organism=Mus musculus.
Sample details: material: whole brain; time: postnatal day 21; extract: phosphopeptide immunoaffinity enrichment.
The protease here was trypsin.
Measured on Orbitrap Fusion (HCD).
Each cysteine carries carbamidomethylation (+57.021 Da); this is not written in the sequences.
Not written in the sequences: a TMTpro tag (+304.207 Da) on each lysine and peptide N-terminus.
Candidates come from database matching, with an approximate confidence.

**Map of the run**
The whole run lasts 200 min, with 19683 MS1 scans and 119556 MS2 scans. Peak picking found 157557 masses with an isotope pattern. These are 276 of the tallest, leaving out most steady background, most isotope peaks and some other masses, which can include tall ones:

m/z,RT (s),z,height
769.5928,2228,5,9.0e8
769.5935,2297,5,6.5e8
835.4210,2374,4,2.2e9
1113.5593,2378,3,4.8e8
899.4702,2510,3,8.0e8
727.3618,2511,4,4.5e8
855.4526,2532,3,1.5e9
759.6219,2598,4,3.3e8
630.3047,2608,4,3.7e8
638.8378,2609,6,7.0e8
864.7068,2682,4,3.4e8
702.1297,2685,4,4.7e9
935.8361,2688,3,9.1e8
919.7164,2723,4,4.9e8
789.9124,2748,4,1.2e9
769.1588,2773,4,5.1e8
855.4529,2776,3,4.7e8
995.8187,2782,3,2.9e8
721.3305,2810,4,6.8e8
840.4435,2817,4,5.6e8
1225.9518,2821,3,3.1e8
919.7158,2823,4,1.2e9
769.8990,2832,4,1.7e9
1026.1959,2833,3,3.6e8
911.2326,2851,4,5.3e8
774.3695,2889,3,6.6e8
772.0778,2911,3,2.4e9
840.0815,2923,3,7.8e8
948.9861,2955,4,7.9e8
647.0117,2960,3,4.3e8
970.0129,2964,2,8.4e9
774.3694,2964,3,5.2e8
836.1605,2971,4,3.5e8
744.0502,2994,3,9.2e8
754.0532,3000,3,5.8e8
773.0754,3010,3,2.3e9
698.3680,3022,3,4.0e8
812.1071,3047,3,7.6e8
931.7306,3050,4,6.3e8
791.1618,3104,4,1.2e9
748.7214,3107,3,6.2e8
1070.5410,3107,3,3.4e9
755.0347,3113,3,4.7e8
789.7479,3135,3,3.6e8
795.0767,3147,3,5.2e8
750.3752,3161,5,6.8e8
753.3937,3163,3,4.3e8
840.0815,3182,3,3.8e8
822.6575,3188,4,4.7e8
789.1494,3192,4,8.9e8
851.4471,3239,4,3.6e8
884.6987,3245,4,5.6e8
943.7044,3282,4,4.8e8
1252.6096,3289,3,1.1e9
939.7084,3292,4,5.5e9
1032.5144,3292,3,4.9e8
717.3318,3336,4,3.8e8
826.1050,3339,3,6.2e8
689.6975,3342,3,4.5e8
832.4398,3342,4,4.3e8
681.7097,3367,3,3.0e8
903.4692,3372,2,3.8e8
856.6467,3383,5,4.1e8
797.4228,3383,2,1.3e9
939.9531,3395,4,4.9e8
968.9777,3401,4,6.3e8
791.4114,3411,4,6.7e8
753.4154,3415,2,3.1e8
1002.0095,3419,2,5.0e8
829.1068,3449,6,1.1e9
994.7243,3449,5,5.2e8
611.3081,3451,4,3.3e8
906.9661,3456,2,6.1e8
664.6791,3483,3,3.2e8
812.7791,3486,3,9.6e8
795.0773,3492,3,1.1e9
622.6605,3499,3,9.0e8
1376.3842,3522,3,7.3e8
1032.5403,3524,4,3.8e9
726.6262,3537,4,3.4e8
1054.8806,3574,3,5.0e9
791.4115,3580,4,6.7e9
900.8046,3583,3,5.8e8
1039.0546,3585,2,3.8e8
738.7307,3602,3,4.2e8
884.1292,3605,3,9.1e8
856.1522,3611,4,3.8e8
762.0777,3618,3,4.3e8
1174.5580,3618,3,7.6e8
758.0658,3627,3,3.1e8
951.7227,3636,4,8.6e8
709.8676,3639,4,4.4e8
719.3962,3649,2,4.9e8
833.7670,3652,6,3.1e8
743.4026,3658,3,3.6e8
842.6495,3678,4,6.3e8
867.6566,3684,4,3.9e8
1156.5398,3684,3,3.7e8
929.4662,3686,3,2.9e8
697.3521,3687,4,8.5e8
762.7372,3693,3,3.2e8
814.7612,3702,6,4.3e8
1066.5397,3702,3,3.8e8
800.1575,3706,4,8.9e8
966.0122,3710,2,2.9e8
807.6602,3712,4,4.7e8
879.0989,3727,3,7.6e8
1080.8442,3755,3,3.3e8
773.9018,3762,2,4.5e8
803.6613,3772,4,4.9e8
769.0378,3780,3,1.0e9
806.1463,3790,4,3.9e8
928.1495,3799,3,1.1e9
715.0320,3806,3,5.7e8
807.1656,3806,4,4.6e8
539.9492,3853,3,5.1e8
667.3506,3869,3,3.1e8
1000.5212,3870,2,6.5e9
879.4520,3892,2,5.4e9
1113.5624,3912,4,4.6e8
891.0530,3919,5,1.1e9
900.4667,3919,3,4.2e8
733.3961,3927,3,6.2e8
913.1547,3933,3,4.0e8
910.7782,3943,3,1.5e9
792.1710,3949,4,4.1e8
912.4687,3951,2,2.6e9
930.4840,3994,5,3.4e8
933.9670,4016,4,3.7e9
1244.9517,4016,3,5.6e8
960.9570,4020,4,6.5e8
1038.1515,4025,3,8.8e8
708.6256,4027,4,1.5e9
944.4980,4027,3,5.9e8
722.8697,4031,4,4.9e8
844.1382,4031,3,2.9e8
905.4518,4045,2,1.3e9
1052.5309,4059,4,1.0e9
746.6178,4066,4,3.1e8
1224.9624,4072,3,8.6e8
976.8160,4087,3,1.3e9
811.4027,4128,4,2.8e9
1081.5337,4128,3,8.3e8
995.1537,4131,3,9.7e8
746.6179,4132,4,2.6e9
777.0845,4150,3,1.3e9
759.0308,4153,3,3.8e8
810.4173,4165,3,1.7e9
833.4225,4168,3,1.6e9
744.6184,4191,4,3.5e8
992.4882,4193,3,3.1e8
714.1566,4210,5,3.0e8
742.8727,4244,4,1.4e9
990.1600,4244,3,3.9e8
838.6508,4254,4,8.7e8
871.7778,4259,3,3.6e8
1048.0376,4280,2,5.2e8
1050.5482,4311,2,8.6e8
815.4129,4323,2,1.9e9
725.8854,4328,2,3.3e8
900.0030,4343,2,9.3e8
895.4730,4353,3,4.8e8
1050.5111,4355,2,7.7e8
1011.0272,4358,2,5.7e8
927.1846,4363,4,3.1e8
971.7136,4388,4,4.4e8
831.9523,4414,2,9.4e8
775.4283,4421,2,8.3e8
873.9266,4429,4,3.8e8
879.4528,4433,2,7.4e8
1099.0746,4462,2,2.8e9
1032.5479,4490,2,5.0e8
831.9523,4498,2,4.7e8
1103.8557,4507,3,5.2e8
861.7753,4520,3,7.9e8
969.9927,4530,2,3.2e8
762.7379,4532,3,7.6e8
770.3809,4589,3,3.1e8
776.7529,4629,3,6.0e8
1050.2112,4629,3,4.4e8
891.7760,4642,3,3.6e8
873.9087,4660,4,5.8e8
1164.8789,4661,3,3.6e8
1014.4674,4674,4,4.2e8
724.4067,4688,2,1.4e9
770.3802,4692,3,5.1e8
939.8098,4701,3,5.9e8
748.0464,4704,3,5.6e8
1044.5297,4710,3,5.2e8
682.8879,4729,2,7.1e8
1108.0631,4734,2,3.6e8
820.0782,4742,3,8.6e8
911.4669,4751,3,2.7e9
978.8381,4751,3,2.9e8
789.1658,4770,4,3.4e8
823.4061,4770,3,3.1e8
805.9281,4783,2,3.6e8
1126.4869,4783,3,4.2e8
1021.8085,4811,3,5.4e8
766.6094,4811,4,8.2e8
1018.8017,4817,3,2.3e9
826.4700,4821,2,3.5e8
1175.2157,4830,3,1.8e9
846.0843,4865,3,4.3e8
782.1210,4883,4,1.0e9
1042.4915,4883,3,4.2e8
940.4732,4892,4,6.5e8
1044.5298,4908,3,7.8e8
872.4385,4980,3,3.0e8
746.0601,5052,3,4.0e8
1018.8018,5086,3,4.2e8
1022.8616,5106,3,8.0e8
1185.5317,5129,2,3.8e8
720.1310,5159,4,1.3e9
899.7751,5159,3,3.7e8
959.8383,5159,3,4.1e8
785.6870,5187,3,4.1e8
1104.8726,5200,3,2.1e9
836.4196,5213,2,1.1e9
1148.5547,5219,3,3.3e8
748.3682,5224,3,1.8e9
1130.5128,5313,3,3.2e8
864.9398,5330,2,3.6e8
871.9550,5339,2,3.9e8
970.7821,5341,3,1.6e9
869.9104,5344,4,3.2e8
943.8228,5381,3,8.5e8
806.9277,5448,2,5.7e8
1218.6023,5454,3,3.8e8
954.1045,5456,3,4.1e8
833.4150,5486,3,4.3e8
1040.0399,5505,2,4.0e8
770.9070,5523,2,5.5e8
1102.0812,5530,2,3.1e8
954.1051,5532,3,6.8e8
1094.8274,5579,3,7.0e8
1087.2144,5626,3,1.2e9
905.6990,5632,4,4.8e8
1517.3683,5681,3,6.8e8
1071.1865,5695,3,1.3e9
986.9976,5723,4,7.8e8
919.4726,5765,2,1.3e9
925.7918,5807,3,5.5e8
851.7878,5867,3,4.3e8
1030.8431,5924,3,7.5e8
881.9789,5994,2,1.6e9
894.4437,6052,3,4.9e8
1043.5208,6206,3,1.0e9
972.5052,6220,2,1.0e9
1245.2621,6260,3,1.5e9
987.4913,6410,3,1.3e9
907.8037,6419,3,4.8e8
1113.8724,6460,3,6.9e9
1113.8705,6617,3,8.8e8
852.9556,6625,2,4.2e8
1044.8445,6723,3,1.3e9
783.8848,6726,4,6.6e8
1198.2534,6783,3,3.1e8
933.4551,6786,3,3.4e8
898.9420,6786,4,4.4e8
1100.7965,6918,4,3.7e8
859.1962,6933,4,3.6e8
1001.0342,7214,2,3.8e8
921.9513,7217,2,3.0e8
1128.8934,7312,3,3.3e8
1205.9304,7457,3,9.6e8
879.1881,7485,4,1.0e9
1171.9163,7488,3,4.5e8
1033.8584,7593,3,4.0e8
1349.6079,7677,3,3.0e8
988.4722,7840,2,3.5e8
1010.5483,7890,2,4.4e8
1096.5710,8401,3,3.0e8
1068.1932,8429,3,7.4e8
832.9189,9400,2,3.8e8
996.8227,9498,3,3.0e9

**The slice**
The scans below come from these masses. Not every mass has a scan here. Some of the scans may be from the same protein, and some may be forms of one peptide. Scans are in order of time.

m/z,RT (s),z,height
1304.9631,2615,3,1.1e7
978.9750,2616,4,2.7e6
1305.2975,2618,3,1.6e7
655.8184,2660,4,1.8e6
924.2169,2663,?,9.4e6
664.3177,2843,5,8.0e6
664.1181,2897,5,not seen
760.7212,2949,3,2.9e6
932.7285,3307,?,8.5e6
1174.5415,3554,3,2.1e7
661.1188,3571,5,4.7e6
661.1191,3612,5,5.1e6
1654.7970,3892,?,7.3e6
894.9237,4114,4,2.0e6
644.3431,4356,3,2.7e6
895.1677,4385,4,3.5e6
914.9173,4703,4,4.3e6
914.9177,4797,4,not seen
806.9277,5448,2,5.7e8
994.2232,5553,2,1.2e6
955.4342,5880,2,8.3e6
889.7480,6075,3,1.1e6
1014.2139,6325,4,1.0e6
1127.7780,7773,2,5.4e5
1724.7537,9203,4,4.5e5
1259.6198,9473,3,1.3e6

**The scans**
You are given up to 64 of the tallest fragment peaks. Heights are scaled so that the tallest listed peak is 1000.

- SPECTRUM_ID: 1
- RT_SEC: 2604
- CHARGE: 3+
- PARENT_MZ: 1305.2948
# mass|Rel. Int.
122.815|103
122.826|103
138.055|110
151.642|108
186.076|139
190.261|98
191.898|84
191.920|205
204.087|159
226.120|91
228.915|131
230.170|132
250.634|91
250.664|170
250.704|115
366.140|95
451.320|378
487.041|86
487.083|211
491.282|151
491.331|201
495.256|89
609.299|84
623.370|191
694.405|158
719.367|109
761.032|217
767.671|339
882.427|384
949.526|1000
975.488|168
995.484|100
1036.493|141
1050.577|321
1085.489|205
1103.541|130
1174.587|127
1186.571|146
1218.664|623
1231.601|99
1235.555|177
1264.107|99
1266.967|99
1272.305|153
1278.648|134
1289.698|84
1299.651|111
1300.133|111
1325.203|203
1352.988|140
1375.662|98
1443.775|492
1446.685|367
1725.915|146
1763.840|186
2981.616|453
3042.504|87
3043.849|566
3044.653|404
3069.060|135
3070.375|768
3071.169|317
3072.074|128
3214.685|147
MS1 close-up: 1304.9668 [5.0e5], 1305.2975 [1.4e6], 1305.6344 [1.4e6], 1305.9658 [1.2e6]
Interpretation: GGGGGEQQQAGSGAPHT(+79.97)PQTPGQPGAPATPGTAGDK selected as M+1 [strong]
Source protein: Nuclear receptor subfamily 2, group F, member 1 (Nr2f1, Q32NY6)
Ions assigned:
- 451.320: y1+
- 623.370: y3+
- 694.405: y4+
- 949.526: y7+
- 1050.577: y8+
- 1218.664: y10+
- 1289.698: y11+
- 1443.775: y13+
- 1725.915: y16+
- 719.367: b6+
- 975.488: b8+
- 1103.541: b9+
- 1174.587: b10+
- 1231.601: b11+
- 1375.662: b13+
- 1446.685: b14+
- 1235.555: b23++
- 1763.840: b17-H3PO4+
- 882.427: b17-H3PO4++
- 1085.489: b20-H2O++
- 1186.571: b23-H3PO4++
- 1272.305: precursor-H3PO4+++
- 226.120: int(PQ)
- 495.256: int(PGAPAT)
- 609.299: int(PQTPGQ)

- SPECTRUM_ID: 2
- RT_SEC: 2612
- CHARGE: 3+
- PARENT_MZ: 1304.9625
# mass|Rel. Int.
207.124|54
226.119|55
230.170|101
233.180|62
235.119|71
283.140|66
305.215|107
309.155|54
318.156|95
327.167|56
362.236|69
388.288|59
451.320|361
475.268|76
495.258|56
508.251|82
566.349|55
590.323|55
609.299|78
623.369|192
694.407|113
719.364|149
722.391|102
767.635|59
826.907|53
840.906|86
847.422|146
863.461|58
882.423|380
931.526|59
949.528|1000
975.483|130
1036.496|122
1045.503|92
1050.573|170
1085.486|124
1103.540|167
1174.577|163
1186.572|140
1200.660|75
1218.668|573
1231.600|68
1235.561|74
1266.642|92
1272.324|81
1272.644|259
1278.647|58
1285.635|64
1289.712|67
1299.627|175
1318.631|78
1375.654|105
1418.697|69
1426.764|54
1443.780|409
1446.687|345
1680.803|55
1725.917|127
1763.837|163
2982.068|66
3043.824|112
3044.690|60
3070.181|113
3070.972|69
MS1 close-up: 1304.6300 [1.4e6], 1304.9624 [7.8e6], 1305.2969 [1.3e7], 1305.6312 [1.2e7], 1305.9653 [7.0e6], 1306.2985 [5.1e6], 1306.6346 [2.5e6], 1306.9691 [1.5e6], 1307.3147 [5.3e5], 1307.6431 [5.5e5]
Interpretation: GGGGGEQQQAGSGAPHT(+79.97)PQTPGQPGAPATPGTAGDK [very strong]
Source protein: Nuclear receptor subfamily 2, group F, member 1 (Nr2f1, Q32NY6)
Ions assigned:
- 451.320: y1+
- 566.349: y2+
- 623.369: y3+
- 694.407: y4+
- 949.528: y7+
- 475.268: y7++
- 1050.573: y8+
- 1218.668: y10+
- 1289.712: y11+
- 1443.780: y13+
- 722.391: y13++
- 1725.917: y16+
- 863.461: y16++
- 362.236: b1+
- 590.323: b5+
- 719.364: b6+
- 847.422: b7+
- 975.483: b8+
- 1103.540: b9+
- 1174.577: b10+
- 1231.600: b11+
- 1318.631: b12+
- 1375.654: b13+
- 1446.687: b14+
- 1680.803: b16+
- 840.906: b16++
- 1235.561: b23++
- 931.526: y7-H2O+
- 1200.660: y10-H2O+
- 1426.764: y13-NH3+
- 1763.837: b17-H3PO4+
- 882.423: b17-H3PO4++
- 1045.503: b20-H3PO4++
- 1085.486: b20-H2O++
- 1186.572: b23-H3PO4++
- 1418.697: a14+
- 207.124: int(PH-CO)
- 226.119: int(PQ)
- 235.119: int(PH)
- 283.140: int(PGQ)
- 309.155: int(PQT-H2O)
- 327.167: int(PQT)
- 495.258: int(PGAPAT)
- 508.251: int(PGQPGA)
- 609.299: int(PQTPGQ)
- 305.215: cleaved tag

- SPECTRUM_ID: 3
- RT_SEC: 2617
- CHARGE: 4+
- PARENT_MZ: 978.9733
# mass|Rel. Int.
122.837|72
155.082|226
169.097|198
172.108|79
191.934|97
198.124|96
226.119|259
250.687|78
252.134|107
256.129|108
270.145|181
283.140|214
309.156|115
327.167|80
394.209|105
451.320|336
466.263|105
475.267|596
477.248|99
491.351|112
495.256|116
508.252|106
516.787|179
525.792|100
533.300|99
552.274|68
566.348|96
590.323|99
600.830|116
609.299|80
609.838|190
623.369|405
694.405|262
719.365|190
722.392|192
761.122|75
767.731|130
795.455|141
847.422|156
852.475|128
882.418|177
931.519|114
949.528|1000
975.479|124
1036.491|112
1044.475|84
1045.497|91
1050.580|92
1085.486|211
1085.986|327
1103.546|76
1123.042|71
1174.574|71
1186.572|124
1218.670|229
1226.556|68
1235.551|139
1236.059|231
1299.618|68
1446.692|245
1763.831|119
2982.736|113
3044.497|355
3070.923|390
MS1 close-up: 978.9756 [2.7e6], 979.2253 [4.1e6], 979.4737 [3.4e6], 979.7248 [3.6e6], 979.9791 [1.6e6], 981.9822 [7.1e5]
The same neutral mass as scan 2, in a different charge state and at about the same time. Recurring here: scan 2's y2+, y3+, y4+, y7+, y7++, y8+, y10+ and y13++.
Interpretation: GGGGGEQQQAGSGAPHT(+79.97)PQTPGQPGAPATPGTAGDK [strong]; alternatively GGGGGEQQQAGSGAPHTPQT(+79.97)PGQPGAPATPGTAGDK [very weak]
The site of the modification is ambiguous.
Source protein: Nuclear receptor subfamily 2, group F, member 1 (Nr2f1, Q32NY6)
Ions assigned under the best match:
- 451.320: y1+
- 566.348: y2+
- 623.369: y3+
- 694.405: y4+
- 795.455: y5+
- 852.475: y6+
- 949.528: y7+
- 475.267: y7++
- 1050.580: y8+
- 525.792: y8++
- 1218.670: y10+
- 609.838: y10++
- 722.392: y13++
- 533.300: b4+
- 590.323: b5+
- 719.365: b6+
- 847.422: b7+
- 975.479: b8+
- 1103.546: b9+
- 1174.574: b10+
- 1446.692: b14+
- 1235.551: b23++
- 931.519: y7-H2O+
- 466.263: y7-H2O++
- 516.787: y8-H2O++
- 600.830: y10-H2O++
- 1763.831: b17-H3PO4+
- 882.418: b17-H3PO4++
- 1045.497: b20-H3PO4++
- 1085.486: b20-H2O++
- 1085.986: b20-NH3++
- 1186.572: b23-H3PO4++
- 1226.556: b23-H2O++
- 155.082: int(PG)
- 169.097: int(AP)
- 198.124: int(PQ-CO)
- 226.119: int(PQ)
- 252.134: int(PAT-H2O)
- 256.129: int(TPG)
- 270.145: int(PAT)
- 283.140: int(PGQ)
- 309.156: int(PQT-H2O)
- 327.167: int(PQT)
- 394.209: int(PGAPA)
- 495.256: int(PGAPAT)
- 508.252: int(PGQPGA)
- 609.299: int(PQTPGQ)
- 1236.059: b23++ M+1

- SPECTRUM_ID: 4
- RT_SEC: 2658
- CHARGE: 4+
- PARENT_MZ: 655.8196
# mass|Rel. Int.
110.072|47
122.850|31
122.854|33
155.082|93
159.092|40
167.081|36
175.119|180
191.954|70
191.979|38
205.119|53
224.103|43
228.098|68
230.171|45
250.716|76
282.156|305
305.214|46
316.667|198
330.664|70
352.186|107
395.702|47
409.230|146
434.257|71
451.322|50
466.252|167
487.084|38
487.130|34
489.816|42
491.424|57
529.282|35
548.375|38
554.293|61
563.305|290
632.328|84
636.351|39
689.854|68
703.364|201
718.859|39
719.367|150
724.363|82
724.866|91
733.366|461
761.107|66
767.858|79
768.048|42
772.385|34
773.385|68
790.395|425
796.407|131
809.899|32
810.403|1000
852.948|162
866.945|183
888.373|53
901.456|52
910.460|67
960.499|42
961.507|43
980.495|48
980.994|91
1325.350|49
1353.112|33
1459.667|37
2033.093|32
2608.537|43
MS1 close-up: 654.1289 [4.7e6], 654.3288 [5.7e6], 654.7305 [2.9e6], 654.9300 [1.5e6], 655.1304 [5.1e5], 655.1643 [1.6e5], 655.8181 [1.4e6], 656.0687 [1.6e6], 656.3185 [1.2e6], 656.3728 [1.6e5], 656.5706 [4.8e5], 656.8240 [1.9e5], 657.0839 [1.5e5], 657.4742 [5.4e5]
Interpretation: ETTWERPSSSPGISAS(+79.97)PGPHR [very strong]
Source protein: Growth arrest-specific protein 7 (Gas7, F6QB26)
Ions assigned:
- 175.119: y1+
- 409.230: y3+
- 205.119: y3++
- 466.252: y4+
- 563.305: y5+
- 282.156: y5++
- 888.373: y8+
- 434.257: b1+
- 636.351: b3+
- 554.293: b6++
- 689.854: b9++
- 733.366: b10++
- 810.403: b12++
- 866.945: b13++
- 910.460: b14++
- 632.328: y6-H3PO4+
- 316.667: y6-H3PO4++
- 703.364: y7-H3PO4+
- 352.186: y7-H3PO4++
- 790.395: y8-H3PO4+
- 395.702: y8-H3PO4++
- 960.499: y10-H3PO4+
- 529.282: y11-H3PO4++
- 724.363: b10-H2O++
- 773.385: b11-NH3++
- 901.456: b14-H2O++
- 980.495: b16-H3PO4++
- 155.082: int(PG)
- 110.072: H immonium
- 159.092: W immonium
- 305.214: cleaved tag
- 724.866: b10-H2O++ M+1
- 961.507: y10-H3PO4+ M+1
- 980.994: b16-H3PO4++ M+1

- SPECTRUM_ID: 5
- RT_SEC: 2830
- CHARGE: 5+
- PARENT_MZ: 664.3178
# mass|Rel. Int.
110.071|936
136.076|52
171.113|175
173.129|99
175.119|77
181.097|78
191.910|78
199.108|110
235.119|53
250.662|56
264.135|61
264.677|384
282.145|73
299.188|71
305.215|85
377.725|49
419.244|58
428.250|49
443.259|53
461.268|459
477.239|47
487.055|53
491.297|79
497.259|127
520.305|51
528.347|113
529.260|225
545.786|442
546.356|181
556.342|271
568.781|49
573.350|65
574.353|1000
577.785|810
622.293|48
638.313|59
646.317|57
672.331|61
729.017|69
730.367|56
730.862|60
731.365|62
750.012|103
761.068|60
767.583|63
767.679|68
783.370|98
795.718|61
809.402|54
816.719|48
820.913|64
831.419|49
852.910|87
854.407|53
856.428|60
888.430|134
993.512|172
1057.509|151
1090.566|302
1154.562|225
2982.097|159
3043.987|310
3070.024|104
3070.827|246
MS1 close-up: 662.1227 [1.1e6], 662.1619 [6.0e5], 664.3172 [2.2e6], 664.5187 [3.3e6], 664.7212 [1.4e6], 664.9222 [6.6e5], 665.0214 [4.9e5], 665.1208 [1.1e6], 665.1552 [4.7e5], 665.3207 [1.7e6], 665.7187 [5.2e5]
Interpretation: SS(+79.97)LPTTVN(+0.98)GYHASGTPAHPPETAHM(+15.99)SLR [moderate]; alternatively SS(+79.97)LPTTVNGYHASGTPAHPPETAHM(+15.99)SLR selected as M+1 [very weak]
The 1 Da shift has two readings: isotope or deamidation.
Source protein: Growth arrest-specific protein 7 (Gas7, F6QB26)
Ions assigned under the best match:
- 175.119: y1+
- 730.367: y6+
- 831.419: y7+
- 1057.509: y9+
- 529.260: y9++
- 1154.562: y10+
- 577.785: y10++
- 646.317: y11++
- 809.402: y15++
- 852.910: y16++
- 888.430: y17++
- 638.313: y18+++
- 750.012: y21+++
- 816.719: y23+++
- 672.331: b3+
- 993.512: y9-CH4SO+
- 497.259: y9-CH4SO++
- 1090.566: y10-CH4SO+
- 545.786: y10-CH4SO++
- 568.781: y10-H2O++
- 820.913: y16-CH4SO++
- 856.428: y17-CH4SO++
- 461.268: b2-H3PO4+
- 574.353: b3-H3PO4+
- 171.113: int(PT-CO)
- 181.097: int(PT-H2O)
- 199.108: int(PT)
- 235.119: int(HP)
- 110.071: H immonium
- 136.076: Y immonium
- 305.215: cleaved tag

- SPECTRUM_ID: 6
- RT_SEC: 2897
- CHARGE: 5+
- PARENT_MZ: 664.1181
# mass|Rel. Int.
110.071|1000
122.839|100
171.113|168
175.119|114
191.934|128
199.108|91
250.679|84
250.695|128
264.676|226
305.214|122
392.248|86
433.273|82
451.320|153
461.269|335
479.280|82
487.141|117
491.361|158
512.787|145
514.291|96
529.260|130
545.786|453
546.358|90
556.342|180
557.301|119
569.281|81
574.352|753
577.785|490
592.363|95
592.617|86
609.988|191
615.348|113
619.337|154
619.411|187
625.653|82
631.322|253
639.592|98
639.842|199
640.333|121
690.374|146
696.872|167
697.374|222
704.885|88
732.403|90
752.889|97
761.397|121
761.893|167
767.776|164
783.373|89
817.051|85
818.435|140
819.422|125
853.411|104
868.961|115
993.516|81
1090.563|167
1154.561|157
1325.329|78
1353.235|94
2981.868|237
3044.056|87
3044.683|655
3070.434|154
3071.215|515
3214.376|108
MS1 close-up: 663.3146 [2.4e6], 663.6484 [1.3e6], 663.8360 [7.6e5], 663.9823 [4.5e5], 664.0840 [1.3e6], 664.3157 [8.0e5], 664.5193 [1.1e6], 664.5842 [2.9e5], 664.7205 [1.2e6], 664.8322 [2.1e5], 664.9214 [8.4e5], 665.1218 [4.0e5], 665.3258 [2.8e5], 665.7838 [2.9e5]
Interpretation: SSLPT(+79.97)TVNGYHASGTPAHPPETAHM(+15.99)SLR [very weak]; alternatively SSLPTTVNGY(+79.97)HASGTPAHPPETAHM(+15.99)SLR [very weak]; alternatively SSLPTT(+79.97)VNGYHASGTPAHPPETAHM(+15.99)SLR [very weak]
The site of the modification is ambiguous.
Source protein: Growth arrest-specific protein 7 (Gas7, F6QB26)
Ions assigned under the best match:
- 175.119: y1+
- 529.260: y9++
- 1154.561: y10+
- 577.785: y10++
- 592.617: y17+++
- 392.248: b1+
- 479.280: b2+
- 592.363: b3+
- 993.516: y9-CH4SO+
- 1090.563: y10-CH4SO+
- 545.786: y10-CH4SO++
- 461.269: b2-H2O+
- 574.352: b3-H2O+
- 110.071: H immonium
- 305.214: cleaved tag

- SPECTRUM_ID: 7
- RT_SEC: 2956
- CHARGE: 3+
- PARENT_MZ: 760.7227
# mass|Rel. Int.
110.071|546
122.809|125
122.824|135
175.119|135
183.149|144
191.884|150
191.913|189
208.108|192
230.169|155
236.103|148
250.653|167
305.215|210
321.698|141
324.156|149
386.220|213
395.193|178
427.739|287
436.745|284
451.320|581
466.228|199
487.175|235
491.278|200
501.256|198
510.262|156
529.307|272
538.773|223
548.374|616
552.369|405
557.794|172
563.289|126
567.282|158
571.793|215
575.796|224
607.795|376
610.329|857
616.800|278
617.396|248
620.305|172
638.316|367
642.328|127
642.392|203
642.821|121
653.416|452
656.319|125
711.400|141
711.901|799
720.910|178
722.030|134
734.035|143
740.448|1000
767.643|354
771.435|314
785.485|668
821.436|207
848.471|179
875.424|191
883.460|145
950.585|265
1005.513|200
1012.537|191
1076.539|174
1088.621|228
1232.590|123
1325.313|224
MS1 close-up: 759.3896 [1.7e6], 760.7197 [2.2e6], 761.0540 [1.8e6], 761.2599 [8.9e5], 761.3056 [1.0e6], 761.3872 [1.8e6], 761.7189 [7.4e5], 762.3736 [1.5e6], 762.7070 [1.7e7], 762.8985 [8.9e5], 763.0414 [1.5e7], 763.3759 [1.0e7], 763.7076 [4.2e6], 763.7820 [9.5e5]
Interpretation: SHLETM(+15.99)GSS(+79.97)PLSTTK [moderate]; alternatively SHLETM(+15.99)GS(+79.97)SPLSTTK [very weak]
The site of the modification is ambiguous.
Source protein: Serine/threonine-protein kinase 11-interacting protein (Stk11ip, Q3TAA7)
Ions assigned under the best match:
- 451.320: y1+
- 552.369: y2+
- 653.416: y3+
- 740.448: y4+
- 950.585: y6+
- 529.307: b2+
- 642.392: b3+
- 321.698: b3++
- 771.435: b4+
- 386.220: b4++
- 436.745: b5++
- 510.262: b6++
- 1076.539: b7+
- 538.773: b7++
- 427.739: b5-H2O++
- 501.256: b6-H2O++
- 1012.537: b7-CH4SO+
- 1232.590: b9-H3PO4+
- 616.800: b9-H3PO4++
- 110.071: H immonium
- 305.215: cleaved tag

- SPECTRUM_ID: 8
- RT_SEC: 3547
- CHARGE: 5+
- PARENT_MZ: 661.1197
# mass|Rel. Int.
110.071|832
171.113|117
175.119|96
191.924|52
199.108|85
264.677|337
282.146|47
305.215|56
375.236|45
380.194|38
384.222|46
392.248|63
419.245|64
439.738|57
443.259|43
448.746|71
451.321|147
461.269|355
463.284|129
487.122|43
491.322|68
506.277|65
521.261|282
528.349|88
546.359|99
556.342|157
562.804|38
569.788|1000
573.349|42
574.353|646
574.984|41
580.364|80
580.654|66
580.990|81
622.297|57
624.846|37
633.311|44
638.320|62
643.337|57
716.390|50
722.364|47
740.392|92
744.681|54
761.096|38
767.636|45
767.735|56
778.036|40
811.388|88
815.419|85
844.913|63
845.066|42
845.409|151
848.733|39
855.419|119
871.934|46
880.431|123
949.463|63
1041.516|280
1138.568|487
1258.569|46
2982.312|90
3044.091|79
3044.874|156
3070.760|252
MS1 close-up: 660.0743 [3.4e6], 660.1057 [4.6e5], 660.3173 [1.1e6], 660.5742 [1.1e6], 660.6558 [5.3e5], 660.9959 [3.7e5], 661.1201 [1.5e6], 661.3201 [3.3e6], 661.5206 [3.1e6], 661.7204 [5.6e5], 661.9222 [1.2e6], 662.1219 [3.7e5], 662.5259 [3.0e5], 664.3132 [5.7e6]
Interpretation: SS(+79.97)LPTTVN(+0.98)GYHASGTPAHPPETAHMSLR [moderate]; alternatively SS(+79.97)LPTTVNGYHASGTPAHPPETAHMSLR selected as M+1 [very weak]
The 1 Da shift has two readings: isotope or deamidation.
Source protein: Growth arrest-specific protein 7 (Gas7, F6QB26)
Ions assigned under the best match:
- 175.119: y1+
- 375.236: y3+
- 506.277: y4+
- 643.337: y5+
- 815.419: y7+
- 1041.516: y9+
- 521.261: y9++
- 1138.568: y10+
- 569.788: y10++
- 380.194: y10+++
- 638.320: y11++
- 722.364: y13++
- 844.913: y16++
- 880.431: y17++
- 744.681: y21+++
- 811.388: y23+++
- 845.066: y24+++
- 392.248: b1+
- 461.269: b2-H3PO4+
- 574.353: b3-H3PO4+
- 171.113: int(PT-CO)
- 199.108: int(PT)
- 110.071: H immonium
- 305.215: cleaved tag

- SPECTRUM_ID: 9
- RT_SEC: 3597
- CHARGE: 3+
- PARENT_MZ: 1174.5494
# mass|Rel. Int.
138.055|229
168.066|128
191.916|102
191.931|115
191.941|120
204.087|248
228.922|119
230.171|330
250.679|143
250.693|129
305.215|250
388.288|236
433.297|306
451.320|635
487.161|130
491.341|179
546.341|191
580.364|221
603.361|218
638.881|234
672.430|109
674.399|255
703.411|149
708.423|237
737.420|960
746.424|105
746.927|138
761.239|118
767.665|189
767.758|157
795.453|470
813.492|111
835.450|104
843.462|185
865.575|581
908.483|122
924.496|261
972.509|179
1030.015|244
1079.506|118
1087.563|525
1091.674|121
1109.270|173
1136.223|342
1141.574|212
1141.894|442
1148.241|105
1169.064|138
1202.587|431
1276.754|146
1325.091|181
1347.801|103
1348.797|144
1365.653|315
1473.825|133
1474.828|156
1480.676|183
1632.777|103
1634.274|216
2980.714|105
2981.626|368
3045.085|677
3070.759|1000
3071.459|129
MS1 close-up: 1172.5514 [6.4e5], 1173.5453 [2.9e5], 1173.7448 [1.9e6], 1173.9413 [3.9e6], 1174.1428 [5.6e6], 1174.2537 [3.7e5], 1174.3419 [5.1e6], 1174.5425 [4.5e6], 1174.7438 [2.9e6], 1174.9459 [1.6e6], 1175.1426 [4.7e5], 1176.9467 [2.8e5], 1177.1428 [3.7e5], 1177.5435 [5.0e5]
Interpretation: no confident match

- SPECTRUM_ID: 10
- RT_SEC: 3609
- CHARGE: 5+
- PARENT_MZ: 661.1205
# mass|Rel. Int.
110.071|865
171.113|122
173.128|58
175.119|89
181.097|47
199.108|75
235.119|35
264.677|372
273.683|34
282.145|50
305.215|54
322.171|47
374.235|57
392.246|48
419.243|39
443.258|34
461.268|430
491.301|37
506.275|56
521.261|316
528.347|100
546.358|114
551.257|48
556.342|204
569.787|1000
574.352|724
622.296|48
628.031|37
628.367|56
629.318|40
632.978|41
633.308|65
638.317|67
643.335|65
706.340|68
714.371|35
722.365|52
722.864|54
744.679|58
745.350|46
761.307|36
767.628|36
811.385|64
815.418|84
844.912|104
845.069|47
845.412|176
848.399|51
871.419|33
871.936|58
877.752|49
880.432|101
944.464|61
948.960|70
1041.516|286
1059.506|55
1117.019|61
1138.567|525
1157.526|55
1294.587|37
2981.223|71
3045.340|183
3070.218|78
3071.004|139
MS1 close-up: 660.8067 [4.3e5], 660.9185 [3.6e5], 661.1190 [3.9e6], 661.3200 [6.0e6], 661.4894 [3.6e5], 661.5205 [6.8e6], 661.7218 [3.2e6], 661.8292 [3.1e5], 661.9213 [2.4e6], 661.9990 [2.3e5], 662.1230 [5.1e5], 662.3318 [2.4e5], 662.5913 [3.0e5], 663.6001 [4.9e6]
Interpretation: SS(+79.97)LPTTVN(+0.98)GYHASGTPAHPPETAHMSLR [moderate]; alternatively SS(+79.97)LPTTVNGYHASGTPAHPPETAHMSLR selected as M+1 [very weak]
The 1 Da shift has two readings: isotope or deamidation.
Source protein: Growth arrest-specific protein 7 (Gas7, F6QB26)
Ions assigned under the best match:
- 175.119: y1+
- 506.275: y4+
- 643.335: y5+
- 322.171: y5++
- 714.371: y6+
- 815.418: y7+
- 944.464: y8+
- 1041.516: y9+
- 521.261: y9++
- 1138.567: y10+
- 569.787: y10++
- 638.317: y11++
- 722.365: y13++
- 844.912: y16++
- 880.432: y17++
- 948.960: y18++
- 632.978: y18+++
- 706.340: y20+++
- 744.679: y21+++
- 811.385: y23+++
- 845.069: y24+++
- 392.246: b1+
- 629.318: y11-H2O++
- 871.419: y17-H2O++
- 461.268: b2-H3PO4+
- 574.352: b3-H3PO4+
- 171.113: int(PT-CO)
- 181.097: int(PT-H2O)
- 199.108: int(PT)
- 235.119: int(HP)
- 110.071: H immonium
- 305.215: cleaved tag
- 633.308: y18+++ M+1
- 722.864: y13++ M+1
- 845.412: y16++ M+1

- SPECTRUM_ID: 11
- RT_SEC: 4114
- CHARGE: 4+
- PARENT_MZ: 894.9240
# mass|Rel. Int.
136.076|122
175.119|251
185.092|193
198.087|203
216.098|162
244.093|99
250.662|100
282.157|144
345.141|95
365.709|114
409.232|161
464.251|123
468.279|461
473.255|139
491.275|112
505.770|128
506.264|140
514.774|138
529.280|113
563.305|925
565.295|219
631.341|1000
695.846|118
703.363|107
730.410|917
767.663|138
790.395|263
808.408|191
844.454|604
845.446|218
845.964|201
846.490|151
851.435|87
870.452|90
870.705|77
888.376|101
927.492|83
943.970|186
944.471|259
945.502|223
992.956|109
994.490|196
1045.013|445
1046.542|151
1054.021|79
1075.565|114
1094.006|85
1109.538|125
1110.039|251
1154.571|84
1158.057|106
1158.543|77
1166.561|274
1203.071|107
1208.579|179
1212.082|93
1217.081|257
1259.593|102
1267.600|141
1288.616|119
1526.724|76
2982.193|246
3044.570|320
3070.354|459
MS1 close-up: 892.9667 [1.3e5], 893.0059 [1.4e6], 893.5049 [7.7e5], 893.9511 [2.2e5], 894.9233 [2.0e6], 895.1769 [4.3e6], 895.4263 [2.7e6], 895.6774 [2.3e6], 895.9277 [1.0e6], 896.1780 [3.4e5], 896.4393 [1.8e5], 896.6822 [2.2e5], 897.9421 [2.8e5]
Compared with scan 4, this peptide measures about 956.42 Da heavier. Shared peaks include that scan's y1+, y3+, y5+, y5++ and y8+. Moved by the same mass, divided by the ion's charge: scan 4's b12++ to 1288.616 (b20++ here).
Interpretation: YYVNTTTNETTWERPSSSPGISAS(+79.97)PGPHR [very strong]
Source protein: Growth arrest-specific protein 7 (Gas7, F6QB26)
Ions assigned:
- 175.119: y1+
- 409.232: y3+
- 563.305: y5+
- 282.157: y5++
- 888.376: y8+
- 992.956: y18++
- 1094.006: y20++
- 468.279: b1+
- 631.341: b2+
- 730.410: b3+
- 844.454: b4+
- 945.502: b5+
- 1046.542: b6+
- 1288.616: b20++
- 703.363: y7-H3PO4+
- 790.395: y8-H3PO4+
- 529.280: y11-H3PO4++
- 943.970: y18-H3PO4++
- 994.490: y19-H3PO4++
- 1045.013: y20-H3PO4++
- 1109.538: y21-H3PO4++
- 1166.561: y22-H3PO4++
- 1217.081: y23-H3PO4++
- 1267.600: y24-H3PO4++
- 927.492: b5-H2O+
- 1203.071: b18-NH3++
- 185.092: int(PS)
- 198.087: int(NT-H2O)
- 216.098: int(NT)
- 244.093: int(NE)
- 345.141: int(TNE)
- 136.076: Y immonium
- 944.471: y18-H3PO4++ M+1
- 1110.039: y21-H3PO4++ M+1

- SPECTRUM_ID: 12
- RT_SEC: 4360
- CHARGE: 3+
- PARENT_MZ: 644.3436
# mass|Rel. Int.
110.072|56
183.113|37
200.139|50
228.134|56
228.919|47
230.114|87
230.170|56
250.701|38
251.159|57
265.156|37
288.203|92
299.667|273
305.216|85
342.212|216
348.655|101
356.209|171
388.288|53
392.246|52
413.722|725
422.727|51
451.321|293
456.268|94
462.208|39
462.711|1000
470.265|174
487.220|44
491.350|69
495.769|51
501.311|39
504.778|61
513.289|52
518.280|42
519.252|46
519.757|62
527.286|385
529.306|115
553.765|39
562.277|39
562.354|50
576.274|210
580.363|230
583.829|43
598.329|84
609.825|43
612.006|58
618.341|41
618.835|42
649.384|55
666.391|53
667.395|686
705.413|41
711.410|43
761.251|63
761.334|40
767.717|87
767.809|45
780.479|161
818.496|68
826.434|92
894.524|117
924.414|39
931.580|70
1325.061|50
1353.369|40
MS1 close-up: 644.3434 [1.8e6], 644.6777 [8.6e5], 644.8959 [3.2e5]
Interpretation: SHS(+79.97)LDLNISEK [very strong]
Source protein: E3 ubiquitin-protein ligase RNF180 (Rnf180, Q3U827)
Ions assigned:
- 451.321: y1+
- 580.363: y2+
- 667.395: y3+
- 780.479: y4+
- 894.524: y5+
- 392.246: b1+
- 529.306: b2+
- 265.156: b2++
- 348.655: b3++
- 924.414: b5+
- 462.711: b5++
- 519.252: b6++
- 576.274: b7++
- 562.354: y2-H2O+
- 649.384: y3-H2O+
- 598.329: b3-H3PO4+
- 299.667: b3-H3PO4++
- 711.410: b4-H3PO4+
- 356.209: b4-H3PO4++
- 826.434: b5-H3PO4+
- 413.722: b5-H3PO4++
- 470.265: b6-H3PO4++
- 527.286: b7-H3PO4++
- 583.829: b8-H3PO4++
- 501.311: a2+
- 200.139: int(LN-CO)
- 228.134: int(LN)
- 110.072: H immonium
- 305.216: cleaved tag

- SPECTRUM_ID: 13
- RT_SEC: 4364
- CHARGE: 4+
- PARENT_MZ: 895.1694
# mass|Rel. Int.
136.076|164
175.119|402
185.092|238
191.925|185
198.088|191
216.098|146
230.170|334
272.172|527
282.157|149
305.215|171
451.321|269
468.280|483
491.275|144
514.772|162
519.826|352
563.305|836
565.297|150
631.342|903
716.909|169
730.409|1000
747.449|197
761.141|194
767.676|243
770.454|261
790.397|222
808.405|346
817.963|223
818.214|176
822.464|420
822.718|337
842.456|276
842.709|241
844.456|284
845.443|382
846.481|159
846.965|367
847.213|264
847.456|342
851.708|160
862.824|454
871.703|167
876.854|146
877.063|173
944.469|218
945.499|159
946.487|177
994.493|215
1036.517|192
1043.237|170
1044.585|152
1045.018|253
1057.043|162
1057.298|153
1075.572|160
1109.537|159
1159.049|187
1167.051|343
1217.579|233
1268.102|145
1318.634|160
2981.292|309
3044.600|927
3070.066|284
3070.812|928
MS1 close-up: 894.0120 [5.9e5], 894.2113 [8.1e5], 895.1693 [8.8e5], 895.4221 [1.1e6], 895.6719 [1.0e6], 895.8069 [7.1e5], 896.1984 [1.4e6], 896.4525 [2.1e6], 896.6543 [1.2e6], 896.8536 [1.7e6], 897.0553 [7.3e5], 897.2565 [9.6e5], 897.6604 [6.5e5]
Interpretation: YYVNTTTNETTWERPSSS(+79.97)PGISASPGPHR selected as M+1 [very weak]; alternatively YYVNTTTNETTWERPSS(+79.97)SPGISASPGPHR selected as M+1 [very weak]; alternatively YYVNTTTNETTWERPS(+79.97)SSPGISASPGPHR selected as M+1 [very weak]; alternatively YYVNTTTNETT(+79.97)WERPSSSPGISASPGPHR selected as M+1 [very weak]
The site of the modification is ambiguous.
Source protein: Growth arrest-specific protein 7 (Gas7, F6QB26), if the peptide is right
Ions assigned under the best match:
- 175.119: y1+
- 563.305: y5+
- 282.157: y5++
- 808.405: y8+
- 1075.572: y11+
- 468.280: b1+
- 631.342: b2+
- 730.409: b3+
- 844.456: b4+
- 945.499: b5+
- 790.397: y8-H2O+
- 994.493: y19-H3PO4++
- 1045.018: y20-H3PO4++
- 1109.537: y21-H3PO4++
- 1159.049: b17-H2O++
- 136.076: Y immonium
- 305.215: cleaved tag

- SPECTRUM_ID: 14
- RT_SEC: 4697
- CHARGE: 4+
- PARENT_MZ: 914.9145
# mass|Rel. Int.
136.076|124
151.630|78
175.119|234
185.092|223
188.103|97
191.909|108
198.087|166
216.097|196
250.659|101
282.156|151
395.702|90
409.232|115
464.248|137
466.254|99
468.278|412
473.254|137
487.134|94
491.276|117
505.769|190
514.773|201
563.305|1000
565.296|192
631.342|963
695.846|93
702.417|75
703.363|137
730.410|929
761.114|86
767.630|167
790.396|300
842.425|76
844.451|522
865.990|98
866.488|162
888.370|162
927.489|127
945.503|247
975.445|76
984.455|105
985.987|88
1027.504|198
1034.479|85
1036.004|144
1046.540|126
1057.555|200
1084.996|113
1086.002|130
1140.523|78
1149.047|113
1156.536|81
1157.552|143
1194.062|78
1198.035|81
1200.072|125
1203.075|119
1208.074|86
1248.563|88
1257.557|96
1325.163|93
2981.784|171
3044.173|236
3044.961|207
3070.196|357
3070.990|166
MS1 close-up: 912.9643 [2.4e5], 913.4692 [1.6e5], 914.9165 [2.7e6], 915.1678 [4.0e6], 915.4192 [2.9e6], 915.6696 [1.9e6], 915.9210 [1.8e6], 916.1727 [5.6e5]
Relative to scan 11, this peptide measures about 79.96 Da heavier. Shared peaks include that scan's b4+, b5+, b6+, y1+, y3+, y5+, y5++ and y8+.
Interpretation: YYVNTTTNETTWERPSSS(+79.97)PGISAS(+79.97)PGPHR [weak]; alternatively YYVNTTTNETTWERPSS(+79.97)SPGISAS(+79.97)PGPHR [very weak]; alternatively YYVNTTTNETTWERPS(+79.97)SSPGISAS(+79.97)PGPHR [very weak]; alternatively YYVNTTTNETT(+79.97)WERPSSSPGISAS(+79.97)PGPHR [very weak]
The site of the modification is ambiguous.
Source protein: Growth arrest-specific protein 7 (Gas7, F6QB26)
Ions assigned under the best match:
- 175.119: y1+
- 409.232: y3+
- 466.254: y4+
- 563.305: y5+
- 282.156: y5++
- 888.370: y8+
- 468.278: b1+
- 631.342: b2+
- 730.410: b3+
- 844.451: b4+
- 945.503: b5+
- 1046.540: b6+
- 703.363: y7-H3PO4+
- 790.396: y8-H3PO4+
- 395.702: y8-H3PO4++
- 1057.555: y11-H3PO4+
- 1034.479: y19-H3PO4++
- 1084.996: y20-H3PO4++
- 927.489: b5-H2O+
- 702.417: a3+
- 185.092: int(PS)
- 188.103: int(NT-CO)
- 198.087: int(NT-H2O)
- 216.097: int(NT)
- 136.076: Y immonium

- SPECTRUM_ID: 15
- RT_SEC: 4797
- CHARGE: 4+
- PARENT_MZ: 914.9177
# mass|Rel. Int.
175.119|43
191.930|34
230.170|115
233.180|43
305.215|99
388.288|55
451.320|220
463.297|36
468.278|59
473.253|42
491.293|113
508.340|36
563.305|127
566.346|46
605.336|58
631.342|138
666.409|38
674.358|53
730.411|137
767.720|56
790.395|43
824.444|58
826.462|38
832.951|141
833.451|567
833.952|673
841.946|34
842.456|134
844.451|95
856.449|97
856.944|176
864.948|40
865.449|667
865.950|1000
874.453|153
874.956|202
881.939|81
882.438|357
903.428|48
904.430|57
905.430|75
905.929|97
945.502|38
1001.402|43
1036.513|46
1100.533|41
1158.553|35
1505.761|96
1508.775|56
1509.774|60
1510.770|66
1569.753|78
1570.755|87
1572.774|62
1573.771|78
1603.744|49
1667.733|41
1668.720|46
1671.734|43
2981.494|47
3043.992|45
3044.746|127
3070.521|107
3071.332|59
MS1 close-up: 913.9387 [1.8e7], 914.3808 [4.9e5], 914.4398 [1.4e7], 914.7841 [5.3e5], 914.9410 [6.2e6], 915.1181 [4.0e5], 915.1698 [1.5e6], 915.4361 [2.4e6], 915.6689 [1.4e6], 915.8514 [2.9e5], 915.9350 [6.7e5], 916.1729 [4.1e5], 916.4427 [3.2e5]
Interpretation: YYVNTTTNETTWERPSSS(+79.97)PGISAS(+79.97)PGPHR [very weak]; alternatively YYVNTT(+79.97)TNETTWERPSSSPGISAS(+79.97)PGPHR [very weak]; alternatively YYVNTTTNETTWERPSS(+79.97)SPGISAS(+79.97)PGPHR [very weak]; alternatively YYVNTTTNETTWERPS(+79.97)SSPGISAS(+79.97)PGPHR [very weak]
The site of the modification is ambiguous.
Source protein: Growth arrest-specific protein 7 (Gas7, F6QB26), if the peptide is right
Ions assigned under the best match:
- 175.119: y1+
- 563.305: y5+
- 468.278: b1+
- 631.342: b2+
- 730.411: b3+
- 844.451: b4+
- 945.502: b5+
- 790.395: y8-H3PO4+
- 305.215: cleaved tag

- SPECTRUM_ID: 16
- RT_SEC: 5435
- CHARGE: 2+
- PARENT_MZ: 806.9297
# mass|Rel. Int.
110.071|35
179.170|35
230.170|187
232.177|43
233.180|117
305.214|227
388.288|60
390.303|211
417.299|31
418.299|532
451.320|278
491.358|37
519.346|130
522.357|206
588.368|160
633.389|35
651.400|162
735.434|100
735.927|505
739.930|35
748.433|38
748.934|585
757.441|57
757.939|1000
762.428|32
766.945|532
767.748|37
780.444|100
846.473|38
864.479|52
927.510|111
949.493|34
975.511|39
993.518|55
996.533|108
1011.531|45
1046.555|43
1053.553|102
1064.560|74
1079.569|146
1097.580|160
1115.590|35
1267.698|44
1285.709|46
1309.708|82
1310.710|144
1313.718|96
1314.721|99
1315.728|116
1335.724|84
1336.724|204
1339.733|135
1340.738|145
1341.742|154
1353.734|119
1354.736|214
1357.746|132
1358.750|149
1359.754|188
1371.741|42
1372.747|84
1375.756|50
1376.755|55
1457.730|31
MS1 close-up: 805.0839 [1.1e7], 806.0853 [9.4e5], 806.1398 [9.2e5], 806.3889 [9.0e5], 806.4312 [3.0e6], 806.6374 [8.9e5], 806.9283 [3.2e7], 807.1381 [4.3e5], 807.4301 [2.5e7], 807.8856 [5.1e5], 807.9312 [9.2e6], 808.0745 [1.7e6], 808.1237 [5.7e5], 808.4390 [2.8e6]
Interpretation: ITS(+79.97)FEEAK [very strong]
Source protein: Protein phosphatase 3 catalytic subunit alpha (Ppp3ca, P63328)
Ions assigned:
- 451.320: y1+
- 522.357: y2+
- 651.400: y3+
- 780.444: y4+
- 927.510: y5+
- 418.299: b1+
- 519.346: b2+
- 633.389: y3-H2O+
- 762.428: y4-H2O+
- 996.533: y6-H3PO4+
- 1097.580: y7-H3PO4+
- 588.368: b3-H3PO4+
- 735.434: b4-H3PO4+
- 864.479: b5-H3PO4+
- 993.518: b6-H3PO4+
- 1064.560: b7-H3PO4+
- 390.303: a1+
- 757.939: precursor-H3PO4++
- 305.214: cleaved tag

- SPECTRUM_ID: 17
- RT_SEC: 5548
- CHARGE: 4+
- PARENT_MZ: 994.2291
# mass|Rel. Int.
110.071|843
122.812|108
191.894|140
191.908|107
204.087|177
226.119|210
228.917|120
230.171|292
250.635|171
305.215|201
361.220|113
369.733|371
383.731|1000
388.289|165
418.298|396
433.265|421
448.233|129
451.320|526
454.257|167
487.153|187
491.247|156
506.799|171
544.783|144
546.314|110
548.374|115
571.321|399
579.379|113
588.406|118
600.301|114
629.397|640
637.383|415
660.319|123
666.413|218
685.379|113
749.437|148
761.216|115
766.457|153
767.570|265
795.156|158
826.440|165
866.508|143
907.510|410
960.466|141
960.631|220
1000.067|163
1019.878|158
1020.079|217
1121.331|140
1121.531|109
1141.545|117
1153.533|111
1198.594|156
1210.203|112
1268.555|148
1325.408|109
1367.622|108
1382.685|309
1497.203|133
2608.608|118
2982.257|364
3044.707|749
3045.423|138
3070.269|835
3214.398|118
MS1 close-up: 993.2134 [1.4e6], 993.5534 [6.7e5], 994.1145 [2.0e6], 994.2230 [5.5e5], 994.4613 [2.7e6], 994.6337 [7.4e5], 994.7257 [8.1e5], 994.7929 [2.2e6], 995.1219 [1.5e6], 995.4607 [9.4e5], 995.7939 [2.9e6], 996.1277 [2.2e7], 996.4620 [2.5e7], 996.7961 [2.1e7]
Interpretation: IPNHVFEIDEDCEKDEDSSS(+79.97)LCSQK [very weak]; alternatively IPNHVFEIDEDCEKDEDS(+79.97)SSLCSQK [very weak]; alternatively IPNHVFEIDEDCEKDEDSS(+79.97)SLCSQK [very weak]
The site of the modification is ambiguous.
Source protein: Dedicator of cytokinesis protein 11 (Dock11, A2AF47)
Ions assigned under the best match:
- 451.320: y1+
- 579.379: y2+
- 666.413: y3+
- 826.440: y4+
- 418.298: b1+
- 629.397: b3+
- 766.457: b4+
- 383.731: b4++
- 433.265: b5++
- 506.799: b6++
- 571.321: b7++
- 685.379: b9++
- 448.233: int(PNHV)
- 110.071: H immonium
- 305.215: cleaved tag

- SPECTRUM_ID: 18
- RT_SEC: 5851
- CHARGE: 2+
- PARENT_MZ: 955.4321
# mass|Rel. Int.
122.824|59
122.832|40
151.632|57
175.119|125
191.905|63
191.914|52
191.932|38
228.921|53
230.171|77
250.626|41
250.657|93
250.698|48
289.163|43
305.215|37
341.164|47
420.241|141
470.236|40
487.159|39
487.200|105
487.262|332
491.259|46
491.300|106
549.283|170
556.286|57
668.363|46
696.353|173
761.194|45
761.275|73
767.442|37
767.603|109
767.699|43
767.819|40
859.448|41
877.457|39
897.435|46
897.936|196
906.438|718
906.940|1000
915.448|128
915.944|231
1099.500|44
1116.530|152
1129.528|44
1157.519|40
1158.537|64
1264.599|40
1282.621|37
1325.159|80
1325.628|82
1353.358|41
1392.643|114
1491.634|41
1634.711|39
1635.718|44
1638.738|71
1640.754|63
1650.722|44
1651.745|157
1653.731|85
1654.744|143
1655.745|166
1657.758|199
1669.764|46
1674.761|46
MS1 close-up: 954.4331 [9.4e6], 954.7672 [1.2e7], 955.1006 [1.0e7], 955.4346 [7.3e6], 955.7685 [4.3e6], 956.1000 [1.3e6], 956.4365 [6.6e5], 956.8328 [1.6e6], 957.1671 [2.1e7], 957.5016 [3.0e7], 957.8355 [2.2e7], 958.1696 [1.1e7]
Interpretation: DEFPCGFVS(+79.97)PTNR [very strong]
Source protein: Dedicator of cytokinesis protein 11 (Dock11, A2AF47)
Ions assigned:
- 175.119: y1+
- 289.163: y2+
- 487.262: y4+
- 420.241: b1+
- 549.283: b2+
- 696.353: b3+
- 1157.519: b7+
- 470.236: y4-NH3+
- 556.286: y5-H3PO4+
- 859.448: y8-H3PO4+
- 1116.530: y10-H3PO4+
- 1392.643: y12-H3PO4+
- 668.363: a3+
- 1129.528: a7+
- 906.438: precursor-H3PO4++
- 305.215: cleaved tag
- 906.940: precursor-H3PO4++ M+1

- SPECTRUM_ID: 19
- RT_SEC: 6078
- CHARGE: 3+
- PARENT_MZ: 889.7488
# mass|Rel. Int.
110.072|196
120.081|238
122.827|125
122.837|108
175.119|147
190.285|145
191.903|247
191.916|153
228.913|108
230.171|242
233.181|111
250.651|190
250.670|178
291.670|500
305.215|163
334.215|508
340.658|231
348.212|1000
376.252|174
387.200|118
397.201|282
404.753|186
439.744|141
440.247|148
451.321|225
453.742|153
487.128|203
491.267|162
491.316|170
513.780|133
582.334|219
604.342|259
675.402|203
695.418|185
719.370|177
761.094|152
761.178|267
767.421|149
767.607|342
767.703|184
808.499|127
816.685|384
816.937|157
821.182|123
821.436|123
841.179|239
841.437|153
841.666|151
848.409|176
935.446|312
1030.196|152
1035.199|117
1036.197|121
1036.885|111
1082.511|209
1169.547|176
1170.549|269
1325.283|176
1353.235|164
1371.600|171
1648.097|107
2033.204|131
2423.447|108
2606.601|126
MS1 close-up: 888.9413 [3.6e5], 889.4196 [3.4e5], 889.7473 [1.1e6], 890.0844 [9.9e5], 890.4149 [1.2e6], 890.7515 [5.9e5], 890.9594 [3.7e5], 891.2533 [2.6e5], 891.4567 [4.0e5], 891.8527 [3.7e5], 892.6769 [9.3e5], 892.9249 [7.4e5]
Interpretation: AHS(+79.97)LLFENSDSFSEDTGTLGR [very strong]
Source protein: Phosphatase and actin regulator 4 (Phactr4, Q501J7)
Ions assigned:
- 175.119: y1+
- 604.342: y6+
- 719.370: y7+
- 848.409: y8+
- 935.446: y9+
- 1082.511: y10+
- 1169.547: y11+
- 1371.600: y13+
- 376.252: b1+
- 340.658: b3++
- 397.201: b4++
- 453.742: b5++
- 582.334: b3-H3PO4+
- 291.670: b3-H3PO4++
- 695.418: b4-H3PO4+
- 348.212: b4-H3PO4++
- 808.499: b5-H3PO4+
- 404.753: b5-H3PO4++
- 110.072: H immonium
- 120.081: F immonium
- 305.215: cleaved tag

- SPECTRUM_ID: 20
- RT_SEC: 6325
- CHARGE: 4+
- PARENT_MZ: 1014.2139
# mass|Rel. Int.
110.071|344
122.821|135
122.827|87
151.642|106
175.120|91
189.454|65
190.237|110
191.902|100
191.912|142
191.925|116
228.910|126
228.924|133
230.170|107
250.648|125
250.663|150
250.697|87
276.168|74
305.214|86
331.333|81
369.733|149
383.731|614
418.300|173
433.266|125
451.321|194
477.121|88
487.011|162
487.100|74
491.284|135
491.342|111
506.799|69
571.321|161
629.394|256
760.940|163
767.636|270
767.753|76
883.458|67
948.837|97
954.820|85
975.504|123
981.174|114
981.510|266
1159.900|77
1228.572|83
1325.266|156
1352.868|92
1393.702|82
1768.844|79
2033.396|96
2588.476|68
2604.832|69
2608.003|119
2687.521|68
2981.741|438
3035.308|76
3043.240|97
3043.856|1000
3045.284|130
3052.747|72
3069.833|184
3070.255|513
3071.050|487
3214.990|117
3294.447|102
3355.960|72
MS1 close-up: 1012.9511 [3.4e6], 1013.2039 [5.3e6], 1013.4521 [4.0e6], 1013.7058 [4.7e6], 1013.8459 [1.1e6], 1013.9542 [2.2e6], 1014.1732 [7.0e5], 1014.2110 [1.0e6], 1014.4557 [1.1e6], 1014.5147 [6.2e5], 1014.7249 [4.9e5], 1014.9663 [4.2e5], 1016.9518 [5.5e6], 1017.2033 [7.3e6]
Interpretation: IPNHVFEIDEDCEKDEDS(+79.97)SSLCS(+79.97)QK [very weak]; alternatively IPNHVFEIDEDCEKDEDSS(+79.97)SLCS(+79.97)QK [very weak]; alternatively IPNHVFEIDEDCEKDEDSSS(+79.97)LCS(+79.97)QK [very weak]; alternatively IPNHVFEIDEDCEKDEDSS(+79.97)S(+79.97)LCSQK [very weak]
The site of the modification is ambiguous.
Source protein: Dedicator of cytokinesis protein 11 (Dock11, A2AF47), if the peptide is right
Ions assigned under the best match:
- 451.321: y1+
- 418.300: b1+
- 629.394: b3+
- 383.731: b4++
- 433.266: b5++
- 506.799: b6++
- 571.321: b7++
- 110.071: H immonium
- 305.214: cleaved tag

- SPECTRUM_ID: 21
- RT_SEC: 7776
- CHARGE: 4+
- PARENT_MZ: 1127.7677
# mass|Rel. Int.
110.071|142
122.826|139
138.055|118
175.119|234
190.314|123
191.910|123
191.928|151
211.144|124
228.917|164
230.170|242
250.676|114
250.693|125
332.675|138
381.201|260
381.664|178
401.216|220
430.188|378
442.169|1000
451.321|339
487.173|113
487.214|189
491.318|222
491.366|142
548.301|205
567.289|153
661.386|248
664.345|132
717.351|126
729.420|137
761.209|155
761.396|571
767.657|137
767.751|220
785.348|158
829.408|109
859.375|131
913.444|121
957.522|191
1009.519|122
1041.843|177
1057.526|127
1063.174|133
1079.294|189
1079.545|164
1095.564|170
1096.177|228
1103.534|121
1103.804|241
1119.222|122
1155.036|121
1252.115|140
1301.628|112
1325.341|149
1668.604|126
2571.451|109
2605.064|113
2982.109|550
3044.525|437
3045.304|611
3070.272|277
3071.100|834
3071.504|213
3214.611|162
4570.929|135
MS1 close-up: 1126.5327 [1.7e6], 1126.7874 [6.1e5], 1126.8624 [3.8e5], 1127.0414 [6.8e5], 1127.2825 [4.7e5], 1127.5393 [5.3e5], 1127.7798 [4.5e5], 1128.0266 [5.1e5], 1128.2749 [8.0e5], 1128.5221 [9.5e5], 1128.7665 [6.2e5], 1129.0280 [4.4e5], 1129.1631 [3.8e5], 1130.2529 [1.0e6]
Interpretation: no peptide assigned

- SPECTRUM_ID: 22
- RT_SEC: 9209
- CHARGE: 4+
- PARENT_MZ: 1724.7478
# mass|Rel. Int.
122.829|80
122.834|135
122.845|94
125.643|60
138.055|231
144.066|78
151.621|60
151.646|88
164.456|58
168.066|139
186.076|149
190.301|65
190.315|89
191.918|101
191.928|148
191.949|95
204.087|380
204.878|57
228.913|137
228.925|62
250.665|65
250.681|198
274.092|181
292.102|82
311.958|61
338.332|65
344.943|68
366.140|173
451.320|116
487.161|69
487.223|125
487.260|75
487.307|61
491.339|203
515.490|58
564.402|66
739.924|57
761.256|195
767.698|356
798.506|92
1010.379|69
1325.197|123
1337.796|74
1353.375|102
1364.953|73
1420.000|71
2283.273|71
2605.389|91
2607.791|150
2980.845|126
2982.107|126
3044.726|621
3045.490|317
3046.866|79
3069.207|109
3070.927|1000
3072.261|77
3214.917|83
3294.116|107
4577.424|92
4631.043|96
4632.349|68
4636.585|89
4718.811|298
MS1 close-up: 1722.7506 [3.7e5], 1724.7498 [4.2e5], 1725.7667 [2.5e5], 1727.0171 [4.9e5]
Interpretation: no confident match

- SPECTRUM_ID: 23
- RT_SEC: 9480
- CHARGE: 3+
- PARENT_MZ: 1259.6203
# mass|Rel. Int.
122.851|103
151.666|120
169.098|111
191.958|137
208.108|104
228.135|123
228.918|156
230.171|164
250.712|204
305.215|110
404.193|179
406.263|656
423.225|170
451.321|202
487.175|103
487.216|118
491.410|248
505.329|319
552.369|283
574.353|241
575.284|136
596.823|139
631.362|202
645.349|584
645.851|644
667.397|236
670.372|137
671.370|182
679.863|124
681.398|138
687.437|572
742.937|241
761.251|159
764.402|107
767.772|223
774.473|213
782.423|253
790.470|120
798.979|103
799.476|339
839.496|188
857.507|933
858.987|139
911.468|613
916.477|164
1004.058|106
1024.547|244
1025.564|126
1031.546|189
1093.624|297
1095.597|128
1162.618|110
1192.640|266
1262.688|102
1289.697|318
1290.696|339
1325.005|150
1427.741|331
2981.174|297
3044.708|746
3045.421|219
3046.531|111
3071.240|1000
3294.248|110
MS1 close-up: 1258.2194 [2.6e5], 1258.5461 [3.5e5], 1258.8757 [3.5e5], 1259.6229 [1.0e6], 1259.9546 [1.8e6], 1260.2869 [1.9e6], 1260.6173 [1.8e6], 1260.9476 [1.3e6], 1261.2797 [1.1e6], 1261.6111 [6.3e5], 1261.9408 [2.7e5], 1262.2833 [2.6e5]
Interpretation: TPALST(+79.97)PPLDVQNLETVCS(+79.97)PPAIEDDTK [strong]; alternatively TPALST(+79.97)PPLDVQNLET(+79.97)VCSPPAIEDDTK [very weak]
The site of the modification is ambiguous.
Source protein: Serine/threonine-protein kinase 11-interacting protein (Stk11ip, Q3TAA7)
Ions assigned under the best match:
- 451.321: y1+
- 552.369: y2+
- 667.397: y3+
- 782.423: y4+
- 911.468: y5+
- 1024.547: y6+
- 1095.597: y7+
- 1192.640: y8+
- 596.823: y8++
- 1289.697: y9+
- 645.349: y9++
- 406.263: b1+
- 574.353: b3+
- 687.437: b4+
- 774.473: b5+
- 1262.688: b9+
- 679.863: y10-H3PO4++
- 857.507: b6-H3PO4+
- 423.225: int(PPLD)
- 305.215: cleaved tag
- 645.851: y9++ M+1
- 1290.696: y9+ M+1

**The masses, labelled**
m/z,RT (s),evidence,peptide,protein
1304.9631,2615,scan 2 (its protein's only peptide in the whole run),GGGGGEQQQAGSGAPHT(+79.97)PQTPGQPGAPATPGTAGDK,Nr2f1 (rests on one peptide)
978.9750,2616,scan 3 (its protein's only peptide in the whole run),GGGGGEQQQAGSGAPHT(+79.97)PQTPGQPGAPATPGTAGDK (site uncertain),Nr2f1 (rests on one peptide)
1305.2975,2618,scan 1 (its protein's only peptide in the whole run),GGGGGEQQQAGSGAPHT(+79.97)PQTPGQPGAPATPGTAGDK selected as M+1,Nr2f1 (rests on one peptide)
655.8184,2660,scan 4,ETTWERPSSSPGISAS(+79.97)PGPHR,Gas7
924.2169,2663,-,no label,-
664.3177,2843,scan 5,SS(+79.97)LPTTVN(+0.98)GYHASGTPAHPPETAHM(+15.99)SLR (uncertain),Gas7
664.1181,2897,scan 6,SSLPT(+79.97)TVNGYHASGTPAHPPETAHM(+15.99)SLR (site uncertain),Gas7
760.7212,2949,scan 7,SHLETM(+15.99)GSS(+79.97)PLSTTK (site uncertain),Stk11ip
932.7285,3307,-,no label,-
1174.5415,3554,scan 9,no label,-
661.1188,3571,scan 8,SS(+79.97)LPTTVN(+0.98)GYHASGTPAHPPETAHMSLR (uncertain),Gas7
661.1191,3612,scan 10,SS(+79.97)LPTTVN(+0.98)GYHASGTPAHPPETAHMSLR (uncertain),Gas7
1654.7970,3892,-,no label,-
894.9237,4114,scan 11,YYVNTTTNETTWERPSSSPGISAS(+79.97)PGPHR,Gas7
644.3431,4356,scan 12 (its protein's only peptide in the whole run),SHS(+79.97)LDLNISEK,Rnf180 (rests on one peptide)
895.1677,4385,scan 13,YYVNTTTNETTWERPSSS(+79.97)PGISASPGPHR selected as M+1 (only a guess),"Gas7, if the peptide is right"
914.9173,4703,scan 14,YYVNTTTNETTWERPSSS(+79.97)PGISAS(+79.97)PGPHR (site uncertain),Gas7
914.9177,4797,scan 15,YYVNTTTNETTWERPSSS(+79.97)PGISAS(+79.97)PGPHR (only a guess),"Gas7, if the peptide is right"
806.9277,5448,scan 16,ITS(+79.97)FEEAK,Ppp3ca
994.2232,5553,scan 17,IPNHVFEIDEDCEKDEDSSS(+79.97)LCSQK (site uncertain),Dock11
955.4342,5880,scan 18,DEFPCGFVS(+79.97)PTNR,Dock11
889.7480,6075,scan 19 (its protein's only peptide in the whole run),AHS(+79.97)LLFENSDSFSEDTGTLGR,Phactr4 (rests on one peptide)
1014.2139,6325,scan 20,IPNHVFEIDEDCEKDEDS(+79.97)SSLCS(+79.97)QK (only a guess),"Dock11, if the peptide is right"
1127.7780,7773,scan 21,no label,-
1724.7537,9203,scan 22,no label,-
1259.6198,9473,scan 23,TPALST(+79.97)PPLDVQNLETVCS(+79.97)PPAIEDDTK (site uncertain),Stk11ip

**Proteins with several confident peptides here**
- Scans 4, 5, 6, 8, 10, 11 and 14: 3 peptides of Growth arrest-specific protein 7 (Gas7, F6QB26). These scans cover residues 94-150 of its 476 residues. Scans 13 and 15 may belong here too.
- Scans 7 and 23: 2 peptides of Serine/threonine-protein kinase 11-interacting protein (Stk11ip, Q3TAA7). These scans cover residues 436-478 of its 1072 residues.
- Scans 17 and 18: 2 peptides of Dedicator of cytokinesis protein 11 (Dock11, A2AF47). These scans cover residues 139-163 and 1200-1212 of its 2073 residues. Scan 20 may belong here too.